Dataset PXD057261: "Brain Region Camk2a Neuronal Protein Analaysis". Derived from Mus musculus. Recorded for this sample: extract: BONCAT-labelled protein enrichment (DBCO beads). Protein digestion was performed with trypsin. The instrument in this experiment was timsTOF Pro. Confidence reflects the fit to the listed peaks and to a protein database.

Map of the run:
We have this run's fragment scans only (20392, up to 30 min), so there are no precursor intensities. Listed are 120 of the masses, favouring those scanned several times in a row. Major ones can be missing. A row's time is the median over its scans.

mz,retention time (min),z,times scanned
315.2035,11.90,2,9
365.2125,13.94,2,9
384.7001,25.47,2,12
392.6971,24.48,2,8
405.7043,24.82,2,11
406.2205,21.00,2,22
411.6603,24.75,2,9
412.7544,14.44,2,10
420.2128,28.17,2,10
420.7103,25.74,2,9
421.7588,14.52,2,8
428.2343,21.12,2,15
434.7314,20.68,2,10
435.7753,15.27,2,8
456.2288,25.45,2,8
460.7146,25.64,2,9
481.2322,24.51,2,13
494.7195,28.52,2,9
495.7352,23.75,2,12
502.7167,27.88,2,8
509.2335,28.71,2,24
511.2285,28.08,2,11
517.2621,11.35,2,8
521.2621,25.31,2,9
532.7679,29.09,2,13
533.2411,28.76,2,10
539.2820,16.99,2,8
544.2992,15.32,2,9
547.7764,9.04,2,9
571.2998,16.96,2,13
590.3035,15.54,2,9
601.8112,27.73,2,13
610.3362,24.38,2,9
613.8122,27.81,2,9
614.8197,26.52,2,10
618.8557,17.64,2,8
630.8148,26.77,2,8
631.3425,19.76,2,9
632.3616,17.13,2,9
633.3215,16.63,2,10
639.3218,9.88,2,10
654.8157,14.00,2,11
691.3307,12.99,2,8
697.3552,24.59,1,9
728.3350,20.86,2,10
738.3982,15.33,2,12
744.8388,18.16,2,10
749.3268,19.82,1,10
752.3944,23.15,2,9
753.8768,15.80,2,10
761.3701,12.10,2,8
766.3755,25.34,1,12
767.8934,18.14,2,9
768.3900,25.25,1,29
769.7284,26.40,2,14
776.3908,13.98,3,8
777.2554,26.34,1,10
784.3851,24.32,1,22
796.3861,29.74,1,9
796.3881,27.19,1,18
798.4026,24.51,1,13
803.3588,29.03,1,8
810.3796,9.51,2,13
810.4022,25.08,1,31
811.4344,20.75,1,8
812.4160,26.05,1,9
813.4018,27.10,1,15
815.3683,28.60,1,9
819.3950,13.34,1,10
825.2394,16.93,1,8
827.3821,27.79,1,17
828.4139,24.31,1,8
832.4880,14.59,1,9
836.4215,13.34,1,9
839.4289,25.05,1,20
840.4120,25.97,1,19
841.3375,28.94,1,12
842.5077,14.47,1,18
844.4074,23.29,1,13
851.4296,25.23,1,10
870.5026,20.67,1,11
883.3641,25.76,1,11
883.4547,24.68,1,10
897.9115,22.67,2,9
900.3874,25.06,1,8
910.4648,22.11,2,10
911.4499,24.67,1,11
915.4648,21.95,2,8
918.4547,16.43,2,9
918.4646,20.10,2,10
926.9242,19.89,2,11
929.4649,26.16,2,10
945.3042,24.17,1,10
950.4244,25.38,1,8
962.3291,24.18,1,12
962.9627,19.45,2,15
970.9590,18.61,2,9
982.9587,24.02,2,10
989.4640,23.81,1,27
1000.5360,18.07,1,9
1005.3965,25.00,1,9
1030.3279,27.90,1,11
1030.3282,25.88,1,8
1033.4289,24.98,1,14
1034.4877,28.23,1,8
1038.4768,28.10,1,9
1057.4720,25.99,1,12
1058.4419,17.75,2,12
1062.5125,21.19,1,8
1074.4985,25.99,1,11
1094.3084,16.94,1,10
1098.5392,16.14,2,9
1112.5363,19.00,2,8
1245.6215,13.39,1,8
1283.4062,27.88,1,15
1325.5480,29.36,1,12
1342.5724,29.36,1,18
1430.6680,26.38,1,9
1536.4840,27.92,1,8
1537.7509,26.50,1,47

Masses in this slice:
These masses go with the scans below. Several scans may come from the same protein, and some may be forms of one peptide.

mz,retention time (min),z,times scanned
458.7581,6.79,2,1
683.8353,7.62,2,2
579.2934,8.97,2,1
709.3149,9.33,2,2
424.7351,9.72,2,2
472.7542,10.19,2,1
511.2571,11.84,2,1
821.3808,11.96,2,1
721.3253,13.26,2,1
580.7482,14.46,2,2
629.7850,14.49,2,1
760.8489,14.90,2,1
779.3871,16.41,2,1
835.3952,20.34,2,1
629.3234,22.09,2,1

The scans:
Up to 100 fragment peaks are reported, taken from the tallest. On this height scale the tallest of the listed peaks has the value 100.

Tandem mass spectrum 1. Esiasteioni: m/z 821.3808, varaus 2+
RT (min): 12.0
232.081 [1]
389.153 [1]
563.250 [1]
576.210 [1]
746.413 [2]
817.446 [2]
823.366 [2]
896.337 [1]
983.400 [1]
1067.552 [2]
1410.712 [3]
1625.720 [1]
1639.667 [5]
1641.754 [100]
Proposed peptide: AC(+57.02)LDDSYASGEGLKR
ID confidence: 0.90
Alternatives: none found
Protein: IQ motif and SEC7 domain-containing protein 1 (Iqsec1, Q8R0S2)
Fragment matches:
- precursor, 1641.75
- y13, 1410.71
- y7, 746.41
- y8, 817.45
- y10, 1067.55
- b8, 896.34

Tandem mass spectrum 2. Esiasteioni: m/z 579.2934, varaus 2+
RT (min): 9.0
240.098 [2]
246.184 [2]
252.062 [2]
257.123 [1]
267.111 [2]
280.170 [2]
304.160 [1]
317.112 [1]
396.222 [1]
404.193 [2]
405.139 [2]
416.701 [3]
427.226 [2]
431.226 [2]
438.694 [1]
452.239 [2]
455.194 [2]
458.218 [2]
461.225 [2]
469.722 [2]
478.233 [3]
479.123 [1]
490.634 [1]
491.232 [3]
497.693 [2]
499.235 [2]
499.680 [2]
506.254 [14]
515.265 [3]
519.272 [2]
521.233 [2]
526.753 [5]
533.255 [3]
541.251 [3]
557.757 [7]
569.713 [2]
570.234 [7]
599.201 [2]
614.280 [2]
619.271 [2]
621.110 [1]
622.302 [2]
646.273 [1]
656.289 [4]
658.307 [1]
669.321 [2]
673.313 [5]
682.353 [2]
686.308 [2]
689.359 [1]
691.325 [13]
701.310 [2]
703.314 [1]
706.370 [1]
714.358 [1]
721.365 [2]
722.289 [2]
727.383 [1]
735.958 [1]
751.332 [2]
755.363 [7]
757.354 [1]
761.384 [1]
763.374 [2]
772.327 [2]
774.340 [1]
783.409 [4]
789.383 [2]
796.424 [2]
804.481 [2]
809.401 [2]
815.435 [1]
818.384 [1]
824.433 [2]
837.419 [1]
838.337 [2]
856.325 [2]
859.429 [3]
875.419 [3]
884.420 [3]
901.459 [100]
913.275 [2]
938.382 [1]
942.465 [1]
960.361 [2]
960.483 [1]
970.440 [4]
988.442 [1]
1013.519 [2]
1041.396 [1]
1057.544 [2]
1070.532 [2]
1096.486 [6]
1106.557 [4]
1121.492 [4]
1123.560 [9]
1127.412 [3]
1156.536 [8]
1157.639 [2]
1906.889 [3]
Proposed peptide: AGQPLESDNVK
ID confidence: 0.45
Alternatives: another sequence or form (0.55)
Protein: TBC1 domain family member 24 (Tbc1d24, Q3UUG6), if the peptide is right
Fragment matches:
- y8, 901.46
- y9-H2O 2+, 506.25
- y6, 691.33
- y6-H2O, 673.31
- internal PLESDN, 656.29
- y8-NH3, 884.42
- y9 2+, 515.27
- b3-NH3, 240.10
- y4-NH3, 458.22
- y2, 246.18
- internal GQPL, 396.22
- b3, 257.12

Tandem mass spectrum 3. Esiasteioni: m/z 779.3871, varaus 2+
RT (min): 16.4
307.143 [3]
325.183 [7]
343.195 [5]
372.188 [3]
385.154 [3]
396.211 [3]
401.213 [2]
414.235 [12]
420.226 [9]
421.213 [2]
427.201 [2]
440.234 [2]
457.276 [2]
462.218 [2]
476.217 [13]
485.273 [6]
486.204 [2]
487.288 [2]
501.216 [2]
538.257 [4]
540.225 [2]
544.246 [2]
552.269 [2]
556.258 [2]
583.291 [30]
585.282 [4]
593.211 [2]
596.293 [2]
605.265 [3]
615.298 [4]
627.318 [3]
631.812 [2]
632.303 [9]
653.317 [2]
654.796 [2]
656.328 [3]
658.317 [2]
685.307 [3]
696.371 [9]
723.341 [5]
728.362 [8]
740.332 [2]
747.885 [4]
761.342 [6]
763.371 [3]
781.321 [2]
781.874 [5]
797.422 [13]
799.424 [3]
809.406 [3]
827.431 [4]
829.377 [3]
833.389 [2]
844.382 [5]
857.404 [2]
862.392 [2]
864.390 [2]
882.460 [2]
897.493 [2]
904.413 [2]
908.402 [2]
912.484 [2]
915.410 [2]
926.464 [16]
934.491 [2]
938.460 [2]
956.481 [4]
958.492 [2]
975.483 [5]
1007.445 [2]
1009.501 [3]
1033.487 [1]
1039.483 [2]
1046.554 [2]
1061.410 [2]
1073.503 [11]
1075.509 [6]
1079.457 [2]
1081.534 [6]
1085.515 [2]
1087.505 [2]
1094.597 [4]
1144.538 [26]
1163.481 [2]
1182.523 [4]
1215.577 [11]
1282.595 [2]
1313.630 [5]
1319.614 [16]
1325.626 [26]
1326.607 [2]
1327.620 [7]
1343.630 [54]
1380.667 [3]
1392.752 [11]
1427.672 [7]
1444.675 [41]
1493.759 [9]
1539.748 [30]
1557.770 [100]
Proposed peptide: ITQAAM(+15.99)ETIYLC(+57.02)K
ID confidence: 0.99
Alternatives: none found
Protein: Protein RUFY3 (Rufy3, Q9D394)
Fragment matches:
- precursor, 1557.77
- y11, 1343.63
- y12, 1444.68
- y4, 583.29
- y11-H2O, 1325.63
- y9, 1144.54
- y7, 926.46
- y6, 797.42
- b4, 414.24
- y10, 1215.58
- y8, 1073.50
- b6, 632.30
- y5, 696.37
- y3, 420.23
- y12-NH3, 1427.67
- b3-H2O, 325.18
- b7, 761.34
- b5, 485.27
- b9, 975.48
- b3, 343.20
- b8-H2O, 844.38
- y8-CH4SO, 1009.50
- y2, 307.14
- internal TQAA, 372.19
- b8, 862.39
- a5, 457.28
- y11-NH3, 1326.61

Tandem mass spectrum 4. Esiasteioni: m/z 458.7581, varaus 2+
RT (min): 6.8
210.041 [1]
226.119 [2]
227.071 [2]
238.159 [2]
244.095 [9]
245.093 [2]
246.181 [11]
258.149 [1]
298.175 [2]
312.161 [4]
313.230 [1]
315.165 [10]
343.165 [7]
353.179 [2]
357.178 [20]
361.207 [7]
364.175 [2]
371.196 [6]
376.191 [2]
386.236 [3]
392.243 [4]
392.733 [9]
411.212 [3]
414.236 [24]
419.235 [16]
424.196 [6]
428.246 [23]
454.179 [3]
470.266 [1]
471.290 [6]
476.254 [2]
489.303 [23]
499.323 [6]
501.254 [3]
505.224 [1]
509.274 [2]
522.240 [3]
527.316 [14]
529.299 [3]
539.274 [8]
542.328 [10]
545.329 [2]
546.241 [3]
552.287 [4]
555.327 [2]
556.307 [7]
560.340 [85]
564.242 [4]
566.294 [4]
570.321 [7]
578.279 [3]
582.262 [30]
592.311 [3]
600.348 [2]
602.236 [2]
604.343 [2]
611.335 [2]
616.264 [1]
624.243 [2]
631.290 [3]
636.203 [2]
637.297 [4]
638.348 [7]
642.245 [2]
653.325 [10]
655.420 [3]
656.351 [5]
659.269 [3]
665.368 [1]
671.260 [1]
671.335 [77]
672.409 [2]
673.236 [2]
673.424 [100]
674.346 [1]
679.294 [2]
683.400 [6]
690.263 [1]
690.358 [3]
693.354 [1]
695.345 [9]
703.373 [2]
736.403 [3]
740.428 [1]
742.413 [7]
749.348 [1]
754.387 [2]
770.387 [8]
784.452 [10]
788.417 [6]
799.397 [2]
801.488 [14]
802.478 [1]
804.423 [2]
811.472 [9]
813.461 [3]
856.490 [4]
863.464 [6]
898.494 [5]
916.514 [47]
Proposed peptide: DQIAKDVK
ID confidence: 0.99
Alternatives: none found
Protein: CD81 antigen (Cd81, P35762)
Fragment matches:
- y6, 673.42
- y5, 560.34
- b6, 671.34
- precursor, 916.51
- internal AKDV, 414.24
- y4, 489.30
- b3, 357.18
- y7, 801.49
- y2, 246.18
- internal AKD, 315.17
- y7-NH3, 784.45
- b6-H2O, 653.33
- y5-H2O, 542.33
- b2, 244.10
- y7-NH3 2+, 392.73
- b5, 556.31
- y3, 361.21
- y4-H2O, 471.29
- y7-H2O 2+, 392.24
- y6-H2O, 655.42

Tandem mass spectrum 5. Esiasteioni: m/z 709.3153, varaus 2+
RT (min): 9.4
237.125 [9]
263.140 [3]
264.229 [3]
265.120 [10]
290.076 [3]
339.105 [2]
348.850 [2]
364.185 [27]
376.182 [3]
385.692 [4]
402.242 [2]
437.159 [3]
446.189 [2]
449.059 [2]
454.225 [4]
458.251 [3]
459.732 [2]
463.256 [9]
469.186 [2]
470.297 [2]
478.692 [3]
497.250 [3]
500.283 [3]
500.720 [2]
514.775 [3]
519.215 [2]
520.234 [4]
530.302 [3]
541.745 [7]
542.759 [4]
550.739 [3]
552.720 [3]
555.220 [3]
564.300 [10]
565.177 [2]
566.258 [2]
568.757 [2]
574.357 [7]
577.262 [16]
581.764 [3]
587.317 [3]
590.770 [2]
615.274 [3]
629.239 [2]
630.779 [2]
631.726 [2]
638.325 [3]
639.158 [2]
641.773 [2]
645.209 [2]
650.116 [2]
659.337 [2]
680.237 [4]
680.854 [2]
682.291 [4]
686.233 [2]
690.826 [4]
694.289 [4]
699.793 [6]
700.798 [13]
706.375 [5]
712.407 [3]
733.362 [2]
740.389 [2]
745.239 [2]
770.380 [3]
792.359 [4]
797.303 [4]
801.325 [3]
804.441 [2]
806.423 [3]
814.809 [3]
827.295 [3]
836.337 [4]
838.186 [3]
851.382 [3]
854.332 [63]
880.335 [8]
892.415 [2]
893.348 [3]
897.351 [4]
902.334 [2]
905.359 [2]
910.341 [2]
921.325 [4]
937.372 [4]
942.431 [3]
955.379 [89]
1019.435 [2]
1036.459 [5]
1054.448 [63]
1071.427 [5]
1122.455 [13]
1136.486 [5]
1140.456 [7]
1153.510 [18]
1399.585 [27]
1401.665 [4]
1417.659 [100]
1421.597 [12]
Proposed peptide: TYVVTGNM(+31.99)GSNDK
ID confidence: 0.90
Alternatives: none found
Protein: Desmoglein-1 (DSG1, Q02413, Homo sapiens), a common contaminant
Fragment matches:
- y9, 955.38
- y10, 1054.45
- y8, 854.33
- b3, 364.19
- y11, 1153.51
- y11 2+, 577.26
- precursor-NH3 2+, 700.80
- b5, 564.30
- b2, 265.12
- b4, 463.26
- a2, 237.13
- y11-NH3, 1136.49
- y5, 520.23
- y7, 797.30
- y9-H2O, 937.37
- y3, 376.18
- internal YV, 263.14
- y11-NH3 2+, 568.76
- y10-NH3 2+, 519.22
- y9-H2O 2+, 469.19
- y4-NH3, 446.19

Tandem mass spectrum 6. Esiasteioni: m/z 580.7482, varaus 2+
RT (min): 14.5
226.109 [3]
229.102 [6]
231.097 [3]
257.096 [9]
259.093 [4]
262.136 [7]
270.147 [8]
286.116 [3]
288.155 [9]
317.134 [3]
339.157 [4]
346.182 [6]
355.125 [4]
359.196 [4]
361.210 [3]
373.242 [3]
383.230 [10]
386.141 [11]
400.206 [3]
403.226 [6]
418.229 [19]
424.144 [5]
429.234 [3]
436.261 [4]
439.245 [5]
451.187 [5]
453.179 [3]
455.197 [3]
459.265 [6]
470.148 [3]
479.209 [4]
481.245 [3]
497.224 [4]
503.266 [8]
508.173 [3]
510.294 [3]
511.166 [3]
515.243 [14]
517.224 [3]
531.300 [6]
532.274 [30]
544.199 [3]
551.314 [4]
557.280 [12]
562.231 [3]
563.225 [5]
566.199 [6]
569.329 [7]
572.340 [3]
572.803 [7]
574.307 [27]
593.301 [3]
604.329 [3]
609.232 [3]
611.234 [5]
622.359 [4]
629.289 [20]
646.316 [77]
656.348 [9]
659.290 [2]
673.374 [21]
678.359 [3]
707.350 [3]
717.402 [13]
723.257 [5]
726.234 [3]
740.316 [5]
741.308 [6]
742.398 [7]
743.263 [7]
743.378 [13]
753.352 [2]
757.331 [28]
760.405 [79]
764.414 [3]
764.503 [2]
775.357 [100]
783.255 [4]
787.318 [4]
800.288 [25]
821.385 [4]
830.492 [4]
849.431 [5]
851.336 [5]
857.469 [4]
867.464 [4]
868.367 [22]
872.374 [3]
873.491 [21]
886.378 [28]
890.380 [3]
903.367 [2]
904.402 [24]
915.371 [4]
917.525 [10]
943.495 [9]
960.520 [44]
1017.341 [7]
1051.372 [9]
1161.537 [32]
Proposed peptide: C(+39.99)LEENNGVDK
ID confidence: 0.35
Alternatives: C(+39.99)IEENNGVDK (0.35); another sequence or form (0.30)
Mass alone cannot separate the I and L versions.
Protein: Excitatory amino acid transporter 1 (Slc1a3, P56564) (or a close relative), if the peptide is right
Fragment matches, assuming the first:
- y7, 775.36
- y6, 646.32
- y5, 532.27
- y8-H2O, 886.38
- b7, 800.29
- y8, 904.40
- y6-NH3, 629.29
- y4, 418.23
- y5-NH3, 515.24
- b3, 386.14
- b2, 257.10
- y2, 262.14
- b6, 743.26
- a2, 229.10
- b7-NH3, 783.26
- internal NNG, 286.12
- b6-NH3, 726.23
- y3, 361.21

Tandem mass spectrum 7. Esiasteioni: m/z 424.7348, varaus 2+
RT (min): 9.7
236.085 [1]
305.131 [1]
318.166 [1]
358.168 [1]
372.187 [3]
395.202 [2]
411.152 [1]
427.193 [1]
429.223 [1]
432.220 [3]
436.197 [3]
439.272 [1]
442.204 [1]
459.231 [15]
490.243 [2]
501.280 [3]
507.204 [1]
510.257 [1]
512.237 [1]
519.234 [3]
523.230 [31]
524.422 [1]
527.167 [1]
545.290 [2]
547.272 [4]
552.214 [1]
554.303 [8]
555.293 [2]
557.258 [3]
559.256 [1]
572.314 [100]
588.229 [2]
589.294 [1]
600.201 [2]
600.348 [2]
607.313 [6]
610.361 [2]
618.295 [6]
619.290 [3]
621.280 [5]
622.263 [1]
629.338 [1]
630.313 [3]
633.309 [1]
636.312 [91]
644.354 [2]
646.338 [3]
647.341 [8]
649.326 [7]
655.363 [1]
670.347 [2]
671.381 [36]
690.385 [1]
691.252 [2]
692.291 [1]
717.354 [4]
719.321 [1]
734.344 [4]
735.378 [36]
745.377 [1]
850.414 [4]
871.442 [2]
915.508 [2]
Proposed peptide: IVLSNM(+15.99)R
ID confidence: 0.95
Alternatives: none found
Protein: IQ motif and SEC7 domain-containing protein 1 (Iqsec1, Q8R0S2)
Fragment matches:
- y5-CH4SO, 572.31
- y5, 636.31
- y6-CH4SO, 671.38
- y6, 735.38
- y4, 523.23
- y4-CH4SO, 459.23
- y5-H2O, 618.30
- y3, 436.20
- y5-NH3, 619.29
- y2-NH3, 305.13

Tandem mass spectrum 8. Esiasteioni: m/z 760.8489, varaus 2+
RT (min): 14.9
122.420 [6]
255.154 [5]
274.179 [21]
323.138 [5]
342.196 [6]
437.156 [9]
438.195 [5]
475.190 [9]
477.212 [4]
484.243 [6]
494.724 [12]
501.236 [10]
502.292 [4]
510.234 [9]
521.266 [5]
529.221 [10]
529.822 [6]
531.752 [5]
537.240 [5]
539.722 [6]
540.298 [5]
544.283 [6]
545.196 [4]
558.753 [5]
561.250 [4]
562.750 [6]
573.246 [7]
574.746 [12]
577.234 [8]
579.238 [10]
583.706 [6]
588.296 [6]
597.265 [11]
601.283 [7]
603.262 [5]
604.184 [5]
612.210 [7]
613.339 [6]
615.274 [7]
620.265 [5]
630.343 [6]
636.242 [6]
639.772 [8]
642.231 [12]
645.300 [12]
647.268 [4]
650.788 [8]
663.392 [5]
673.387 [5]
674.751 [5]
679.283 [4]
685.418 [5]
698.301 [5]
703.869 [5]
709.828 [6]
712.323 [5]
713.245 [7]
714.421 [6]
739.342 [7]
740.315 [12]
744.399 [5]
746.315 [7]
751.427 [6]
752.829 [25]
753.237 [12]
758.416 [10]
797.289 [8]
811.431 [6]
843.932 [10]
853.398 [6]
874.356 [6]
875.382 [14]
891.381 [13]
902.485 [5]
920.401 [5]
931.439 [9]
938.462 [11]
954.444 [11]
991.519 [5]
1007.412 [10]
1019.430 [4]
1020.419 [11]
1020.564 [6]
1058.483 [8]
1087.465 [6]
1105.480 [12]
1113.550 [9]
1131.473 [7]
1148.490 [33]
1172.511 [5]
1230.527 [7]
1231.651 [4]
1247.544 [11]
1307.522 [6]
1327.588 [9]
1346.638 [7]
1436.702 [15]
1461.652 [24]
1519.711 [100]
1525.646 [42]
Proposed peptide: unassigned

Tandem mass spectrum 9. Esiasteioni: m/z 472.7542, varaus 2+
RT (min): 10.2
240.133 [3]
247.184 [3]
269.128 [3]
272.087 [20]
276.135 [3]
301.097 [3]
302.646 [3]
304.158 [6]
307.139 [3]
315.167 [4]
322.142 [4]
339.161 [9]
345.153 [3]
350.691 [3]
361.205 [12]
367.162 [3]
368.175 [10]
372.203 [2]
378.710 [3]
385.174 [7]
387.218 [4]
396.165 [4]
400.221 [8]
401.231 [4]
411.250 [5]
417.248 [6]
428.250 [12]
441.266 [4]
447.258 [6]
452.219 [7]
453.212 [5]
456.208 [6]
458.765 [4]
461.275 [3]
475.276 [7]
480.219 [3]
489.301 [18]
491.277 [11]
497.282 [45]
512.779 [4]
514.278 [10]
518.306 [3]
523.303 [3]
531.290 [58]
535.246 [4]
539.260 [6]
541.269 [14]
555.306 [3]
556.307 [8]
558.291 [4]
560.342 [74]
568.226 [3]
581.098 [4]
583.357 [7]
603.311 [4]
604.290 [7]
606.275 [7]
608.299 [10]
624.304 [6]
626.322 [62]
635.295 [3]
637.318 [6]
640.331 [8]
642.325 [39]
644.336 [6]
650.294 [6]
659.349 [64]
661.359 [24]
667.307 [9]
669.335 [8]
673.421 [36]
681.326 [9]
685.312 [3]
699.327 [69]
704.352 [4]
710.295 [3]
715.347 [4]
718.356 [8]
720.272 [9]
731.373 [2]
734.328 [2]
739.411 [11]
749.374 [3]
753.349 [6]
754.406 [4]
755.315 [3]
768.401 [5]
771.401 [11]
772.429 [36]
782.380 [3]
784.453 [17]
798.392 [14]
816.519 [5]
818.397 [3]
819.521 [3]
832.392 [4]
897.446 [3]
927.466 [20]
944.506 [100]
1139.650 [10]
Relative to scan 4, the neutral mass is about 27.99 Da heavier. Recurring here: that scan's y3, y4, y5 and y6. Moved by the same mass: scan 4's b2 to 272.09, b3 to 385.17, b6 to 699.33.
Proposed peptide: (+27.99)-DQIAKDVK
ID confidence: 0.55
Alternatives: another sequence or form (0.45)
Protein: CD81 antigen (Cd81, P35762), if the peptide is right
Fragment matches:
- precursor, 944.51
- y5, 560.34
- b6, 699.33
- y6, 673.42
- b2, 272.09
- y4, 489.30
- y7-NH3, 784.45
- b7, 798.39
- internal IAKD, 428.25
- y3, 361.21
- b6-H2O, 681.33
- b3, 385.17
- b4, 456.21
- internal AKD, 315.17
- b3-H2O, 367.16

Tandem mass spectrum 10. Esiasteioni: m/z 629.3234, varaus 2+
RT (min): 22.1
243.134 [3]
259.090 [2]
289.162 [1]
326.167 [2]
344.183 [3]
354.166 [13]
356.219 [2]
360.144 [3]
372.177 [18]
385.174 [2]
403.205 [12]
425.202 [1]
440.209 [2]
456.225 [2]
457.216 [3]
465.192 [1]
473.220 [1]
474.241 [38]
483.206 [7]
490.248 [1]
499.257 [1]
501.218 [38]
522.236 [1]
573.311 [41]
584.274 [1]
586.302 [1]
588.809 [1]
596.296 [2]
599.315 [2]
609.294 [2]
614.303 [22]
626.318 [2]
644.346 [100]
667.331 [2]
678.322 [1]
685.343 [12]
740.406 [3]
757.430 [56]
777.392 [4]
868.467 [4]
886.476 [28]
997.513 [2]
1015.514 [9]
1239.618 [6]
Proposed peptide: (+27.99)-LTEELAVANNR
ID confidence: 0.90
Alternatives: none found
Protein: Protein RUFY3 (Rufy3, Q9D394)
Fragment matches:
- y6, 644.35
- y7, 757.43
- y5, 573.31
- b4, 501.22
- y4, 474.24
- y8, 886.48
- b5, 614.30
- b3, 372.18
- b3-H2O, 354.17
- b6, 685.34
- y3, 403.21
- y9, 1015.51
- b4-H2O, 483.21
- y8-H2O, 868.47
- a3, 344.18
- y4-NH3, 457.22
- y7-NH3, 740.41
- b2, 243.13
- internal EE, 259.09
- y9-H2O, 997.51
- b5-H2O, 596.30
- b6-H2O, 667.33
- y2, 289.16
- y9-H2O 2+, 499.26

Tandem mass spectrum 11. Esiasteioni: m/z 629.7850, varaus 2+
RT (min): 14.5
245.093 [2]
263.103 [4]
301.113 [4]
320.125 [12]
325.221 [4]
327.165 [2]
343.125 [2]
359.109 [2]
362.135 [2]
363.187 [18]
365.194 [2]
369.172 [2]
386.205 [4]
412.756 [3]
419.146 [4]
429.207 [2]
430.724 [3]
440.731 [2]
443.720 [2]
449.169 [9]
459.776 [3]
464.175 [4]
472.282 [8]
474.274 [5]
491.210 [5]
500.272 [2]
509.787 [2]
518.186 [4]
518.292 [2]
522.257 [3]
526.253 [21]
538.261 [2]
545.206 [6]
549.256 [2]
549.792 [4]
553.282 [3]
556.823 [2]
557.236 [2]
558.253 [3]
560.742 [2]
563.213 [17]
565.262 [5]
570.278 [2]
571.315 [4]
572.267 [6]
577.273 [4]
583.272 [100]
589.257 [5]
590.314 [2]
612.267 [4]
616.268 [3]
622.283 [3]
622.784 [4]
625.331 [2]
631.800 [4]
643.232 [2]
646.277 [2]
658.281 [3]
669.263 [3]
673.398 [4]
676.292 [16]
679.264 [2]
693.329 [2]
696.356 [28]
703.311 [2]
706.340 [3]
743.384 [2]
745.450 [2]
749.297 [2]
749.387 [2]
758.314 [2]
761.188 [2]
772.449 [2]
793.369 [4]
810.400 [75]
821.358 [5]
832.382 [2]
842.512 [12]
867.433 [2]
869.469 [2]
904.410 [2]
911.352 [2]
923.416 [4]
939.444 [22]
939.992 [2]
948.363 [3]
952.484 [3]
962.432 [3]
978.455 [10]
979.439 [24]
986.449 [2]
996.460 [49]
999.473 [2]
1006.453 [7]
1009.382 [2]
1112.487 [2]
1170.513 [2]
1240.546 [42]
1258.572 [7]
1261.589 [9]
Proposed peptide: unassigned

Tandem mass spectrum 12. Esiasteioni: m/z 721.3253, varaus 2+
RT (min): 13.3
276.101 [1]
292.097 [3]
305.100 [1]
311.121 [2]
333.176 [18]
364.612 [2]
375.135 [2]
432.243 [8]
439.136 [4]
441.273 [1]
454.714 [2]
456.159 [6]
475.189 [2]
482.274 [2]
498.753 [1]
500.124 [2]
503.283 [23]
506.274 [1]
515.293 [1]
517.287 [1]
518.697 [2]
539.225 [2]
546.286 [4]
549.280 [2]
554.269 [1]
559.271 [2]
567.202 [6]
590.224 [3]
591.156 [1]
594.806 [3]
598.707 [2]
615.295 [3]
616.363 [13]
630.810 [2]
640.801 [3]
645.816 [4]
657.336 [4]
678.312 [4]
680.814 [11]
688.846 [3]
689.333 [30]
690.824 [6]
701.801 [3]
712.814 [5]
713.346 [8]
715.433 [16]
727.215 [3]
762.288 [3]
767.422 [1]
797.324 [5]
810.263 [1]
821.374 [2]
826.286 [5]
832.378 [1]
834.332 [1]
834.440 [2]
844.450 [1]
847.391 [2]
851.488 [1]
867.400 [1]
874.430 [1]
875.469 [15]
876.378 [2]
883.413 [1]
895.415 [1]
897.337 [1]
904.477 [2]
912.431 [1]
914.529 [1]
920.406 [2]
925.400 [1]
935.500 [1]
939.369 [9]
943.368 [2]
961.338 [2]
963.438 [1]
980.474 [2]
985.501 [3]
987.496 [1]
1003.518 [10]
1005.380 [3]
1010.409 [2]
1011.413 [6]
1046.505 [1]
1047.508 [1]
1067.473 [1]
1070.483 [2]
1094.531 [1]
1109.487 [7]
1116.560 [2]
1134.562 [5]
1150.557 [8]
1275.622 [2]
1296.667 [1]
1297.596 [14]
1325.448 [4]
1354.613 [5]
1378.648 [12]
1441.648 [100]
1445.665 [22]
Proposed peptide: SGM(+15.99)M(+15.99)QC(+57.02)VIAVADK
ID confidence: 0.99
Alternatives: none found
Protein: Phosphatidylinositol 4-kinase alpha (Pi4ka, E9Q3L2)
Fragment matches:
- precursor, 1441.65
- y5, 503.28
- y3, 333.18
- y7, 715.43
- y8, 875.47
- y11, 1297.60
- y6, 616.36
- y9, 1003.52
- b8, 939.37
- y4, 432.24
- y10, 1150.56
- b10, 1109.49
- b7, 826.29
- y12, 1354.61
- precursor-NH3 2+, 712.81
- b4, 439.14
- b6, 727.22
- b7-CH4SO, 762.29
- b3, 292.10
- y9-H2O, 985.50
- b4-CH4SO, 375.14
- b9, 1010.41

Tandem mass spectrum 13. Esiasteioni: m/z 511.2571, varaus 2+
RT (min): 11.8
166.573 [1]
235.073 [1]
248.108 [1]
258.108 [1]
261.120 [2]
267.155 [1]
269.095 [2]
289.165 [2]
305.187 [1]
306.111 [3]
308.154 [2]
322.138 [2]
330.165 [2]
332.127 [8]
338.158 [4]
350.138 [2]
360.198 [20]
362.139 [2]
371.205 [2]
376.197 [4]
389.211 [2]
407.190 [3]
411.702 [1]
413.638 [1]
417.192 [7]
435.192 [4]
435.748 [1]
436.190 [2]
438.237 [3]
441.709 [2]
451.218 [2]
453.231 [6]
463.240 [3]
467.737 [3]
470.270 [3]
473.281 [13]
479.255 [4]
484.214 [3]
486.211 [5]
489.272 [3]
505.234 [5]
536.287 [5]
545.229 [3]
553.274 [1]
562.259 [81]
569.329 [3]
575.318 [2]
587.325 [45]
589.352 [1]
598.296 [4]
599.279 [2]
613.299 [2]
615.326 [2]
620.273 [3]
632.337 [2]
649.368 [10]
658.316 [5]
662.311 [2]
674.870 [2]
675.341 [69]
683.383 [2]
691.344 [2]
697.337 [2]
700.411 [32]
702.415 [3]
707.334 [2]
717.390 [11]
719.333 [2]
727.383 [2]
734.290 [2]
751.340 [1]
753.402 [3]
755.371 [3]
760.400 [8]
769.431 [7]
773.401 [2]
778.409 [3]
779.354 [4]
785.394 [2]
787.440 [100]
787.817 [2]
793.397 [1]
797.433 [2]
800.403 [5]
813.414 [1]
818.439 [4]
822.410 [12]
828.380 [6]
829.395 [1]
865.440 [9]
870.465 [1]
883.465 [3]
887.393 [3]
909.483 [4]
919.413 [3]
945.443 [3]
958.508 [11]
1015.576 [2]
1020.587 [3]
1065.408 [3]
Proposed peptide: SM(+15.99)SLNIGGAR
ID confidence: 0.99
Alternatives: none found
Protein: Phosphatidylinositol 4-kinase alpha (Pi4ka, E9Q3L2)
Fragment matches:
- y8, 787.44
- y6, 587.33
- y7, 700.41
- y4, 360.20
- y5, 473.28
- y8-H2O, 769.43
- precursor-CH4SO 2+, 479.26
- b4, 435.19
- y9 2+, 467.74
- y7-NH3, 683.38
- a7, 691.34
- b6, 662.31
- b7, 719.33
- b9-H2O, 829.40
- b3-CH4SO, 258.11
- b2, 235.07

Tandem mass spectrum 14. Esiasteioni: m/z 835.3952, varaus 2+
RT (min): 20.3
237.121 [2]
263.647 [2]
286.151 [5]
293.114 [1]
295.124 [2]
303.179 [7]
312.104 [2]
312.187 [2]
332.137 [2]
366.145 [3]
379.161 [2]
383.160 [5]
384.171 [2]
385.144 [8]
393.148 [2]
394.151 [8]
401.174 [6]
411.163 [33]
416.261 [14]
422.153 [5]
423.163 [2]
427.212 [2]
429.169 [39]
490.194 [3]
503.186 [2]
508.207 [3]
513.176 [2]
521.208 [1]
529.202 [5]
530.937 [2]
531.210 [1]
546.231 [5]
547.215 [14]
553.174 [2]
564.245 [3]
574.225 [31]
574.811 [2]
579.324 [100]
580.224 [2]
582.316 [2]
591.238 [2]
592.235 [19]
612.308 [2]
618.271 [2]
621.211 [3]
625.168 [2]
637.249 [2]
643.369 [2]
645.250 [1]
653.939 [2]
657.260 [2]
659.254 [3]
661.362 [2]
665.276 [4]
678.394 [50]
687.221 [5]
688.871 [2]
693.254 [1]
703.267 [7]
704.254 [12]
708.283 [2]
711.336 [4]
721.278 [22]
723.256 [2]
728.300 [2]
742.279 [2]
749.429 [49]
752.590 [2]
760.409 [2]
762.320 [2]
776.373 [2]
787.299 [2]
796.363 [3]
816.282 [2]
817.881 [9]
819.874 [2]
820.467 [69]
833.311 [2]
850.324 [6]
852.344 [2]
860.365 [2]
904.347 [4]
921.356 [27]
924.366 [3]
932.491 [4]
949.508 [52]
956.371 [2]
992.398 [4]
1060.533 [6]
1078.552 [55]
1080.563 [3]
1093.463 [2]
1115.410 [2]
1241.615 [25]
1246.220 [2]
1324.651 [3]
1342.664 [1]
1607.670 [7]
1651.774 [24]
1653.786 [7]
Proposed peptide: (+27.99)-GQNTYEEAAVYIQR
ID confidence: 0.90
Alternatives: none found
Protein: Guanine nucleotide-binding protein G(z) subunit alpha (Gnaz, O70443)
Fragment matches:
- y4, 579.32
- y7, 820.47
- y9, 1078.55
- y8, 949.51
- y5, 678.39
- y6, 749.43
- b4, 429.17
- b4-H2O, 411.16
- b5-H2O, 574.23
- b8, 921.36
- y10, 1241.62
- b6, 721.28
- b5, 592.24
- y3, 416.26
- b6-NH3, 704.25
- y2, 303.18
- b6-H2O, 703.27
- b7, 850.32
- y9-H2O, 1060.53
- internal YEE, 422.15
- y2-NH3, 286.15
- y8-NH3, 932.49
- b9, 992.40
- y11-H2O, 1324.65
- internal NTYE, 508.21
- a5, 564.25
- internal NTY, 379.16
- y5-NH3, 661.36
- y10-H2O 2+, 612.31
- internal YE, 293.11
- y11, 1342.66

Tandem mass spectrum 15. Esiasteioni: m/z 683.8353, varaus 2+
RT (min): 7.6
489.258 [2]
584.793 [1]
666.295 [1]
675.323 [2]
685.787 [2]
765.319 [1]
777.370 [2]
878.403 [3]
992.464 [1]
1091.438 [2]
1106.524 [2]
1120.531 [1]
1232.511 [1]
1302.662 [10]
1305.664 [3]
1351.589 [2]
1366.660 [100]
Proposed peptide: SRDM(+15.99)TTGIVENK
ID confidence: 0.90
Alternatives: none found
Protein: Guanine nucleotide-binding protein G(z) subunit alpha (Gnaz, O70443)
Fragment matches:
- precursor, 1366.66
- b8, 878.40
- precursor-NH3 2+, 675.32
- b10, 1106.52
- y4, 489.26
- b7, 765.32

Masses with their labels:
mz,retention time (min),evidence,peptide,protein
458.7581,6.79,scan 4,DQIAKDVK,Cd81
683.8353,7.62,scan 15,SRDM(+15.99)TTGIVENK,Gnaz
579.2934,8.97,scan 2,AGQPLESDNVK (only a guess),"Tbc1d24, if the peptide is right"
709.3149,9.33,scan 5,TYVVTGNM(+31.99)GSNDK,"DSG1 of Homo sapiens, a contaminant"
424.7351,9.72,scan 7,IVLSNM(+15.99)R,Iqsec1
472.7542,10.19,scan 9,(+27.99)-DQIAKDVK (uncertain),"Cd81, if the peptide is right"
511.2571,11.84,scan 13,SM(+15.99)SLNIGGAR,Pi4ka
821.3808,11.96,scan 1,AC(+57.02)LDDSYASGEGLKR,Iqsec1
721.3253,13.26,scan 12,SGM(+15.99)M(+15.99)QC(+57.02)VIAVADK,Pi4ka
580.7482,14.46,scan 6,C(+39.99)LEENNGVDK (only a guess),"Slc1a3 (or a close relative), if the peptide is right"
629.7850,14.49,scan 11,unknown,-
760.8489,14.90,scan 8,unknown,-
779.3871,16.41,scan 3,ITQAAM(+15.99)ETIYLC(+57.02)K,Rufy3
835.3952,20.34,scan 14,(+27.99)-GQNTYEEAAVYIQR,Gnaz
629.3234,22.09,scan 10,(+27.99)-LTEELAVANNR,Rufy3

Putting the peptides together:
- Scans 1 and 7: 2 peptides of IQ motif and SEC7 domain-containing protein 1 (Iqsec1, Q8R0S2). These scans cover residues 169-175 and 903-917 of its 961 residues.
- Scans 3 and 10: 2 peptides of Protein RUFY3 (Rufy3, Q9D394). These scans cover residues 18-30 and 295-305 of its 469 residues.
- Scans 12 and 13: 2 peptides of Phosphatidylinositol 4-kinase alpha (Pi4ka, E9Q3L2). These scans cover residues 933-945 and 1330-1339 of its 2105 residues.
- Scans 14 and 15: 2 peptides of Guanine nucleotide-binding protein G(z) subunit alpha (Gnaz, O70443). These scans cover residues 178-189 and 293-306 of its 355 residues.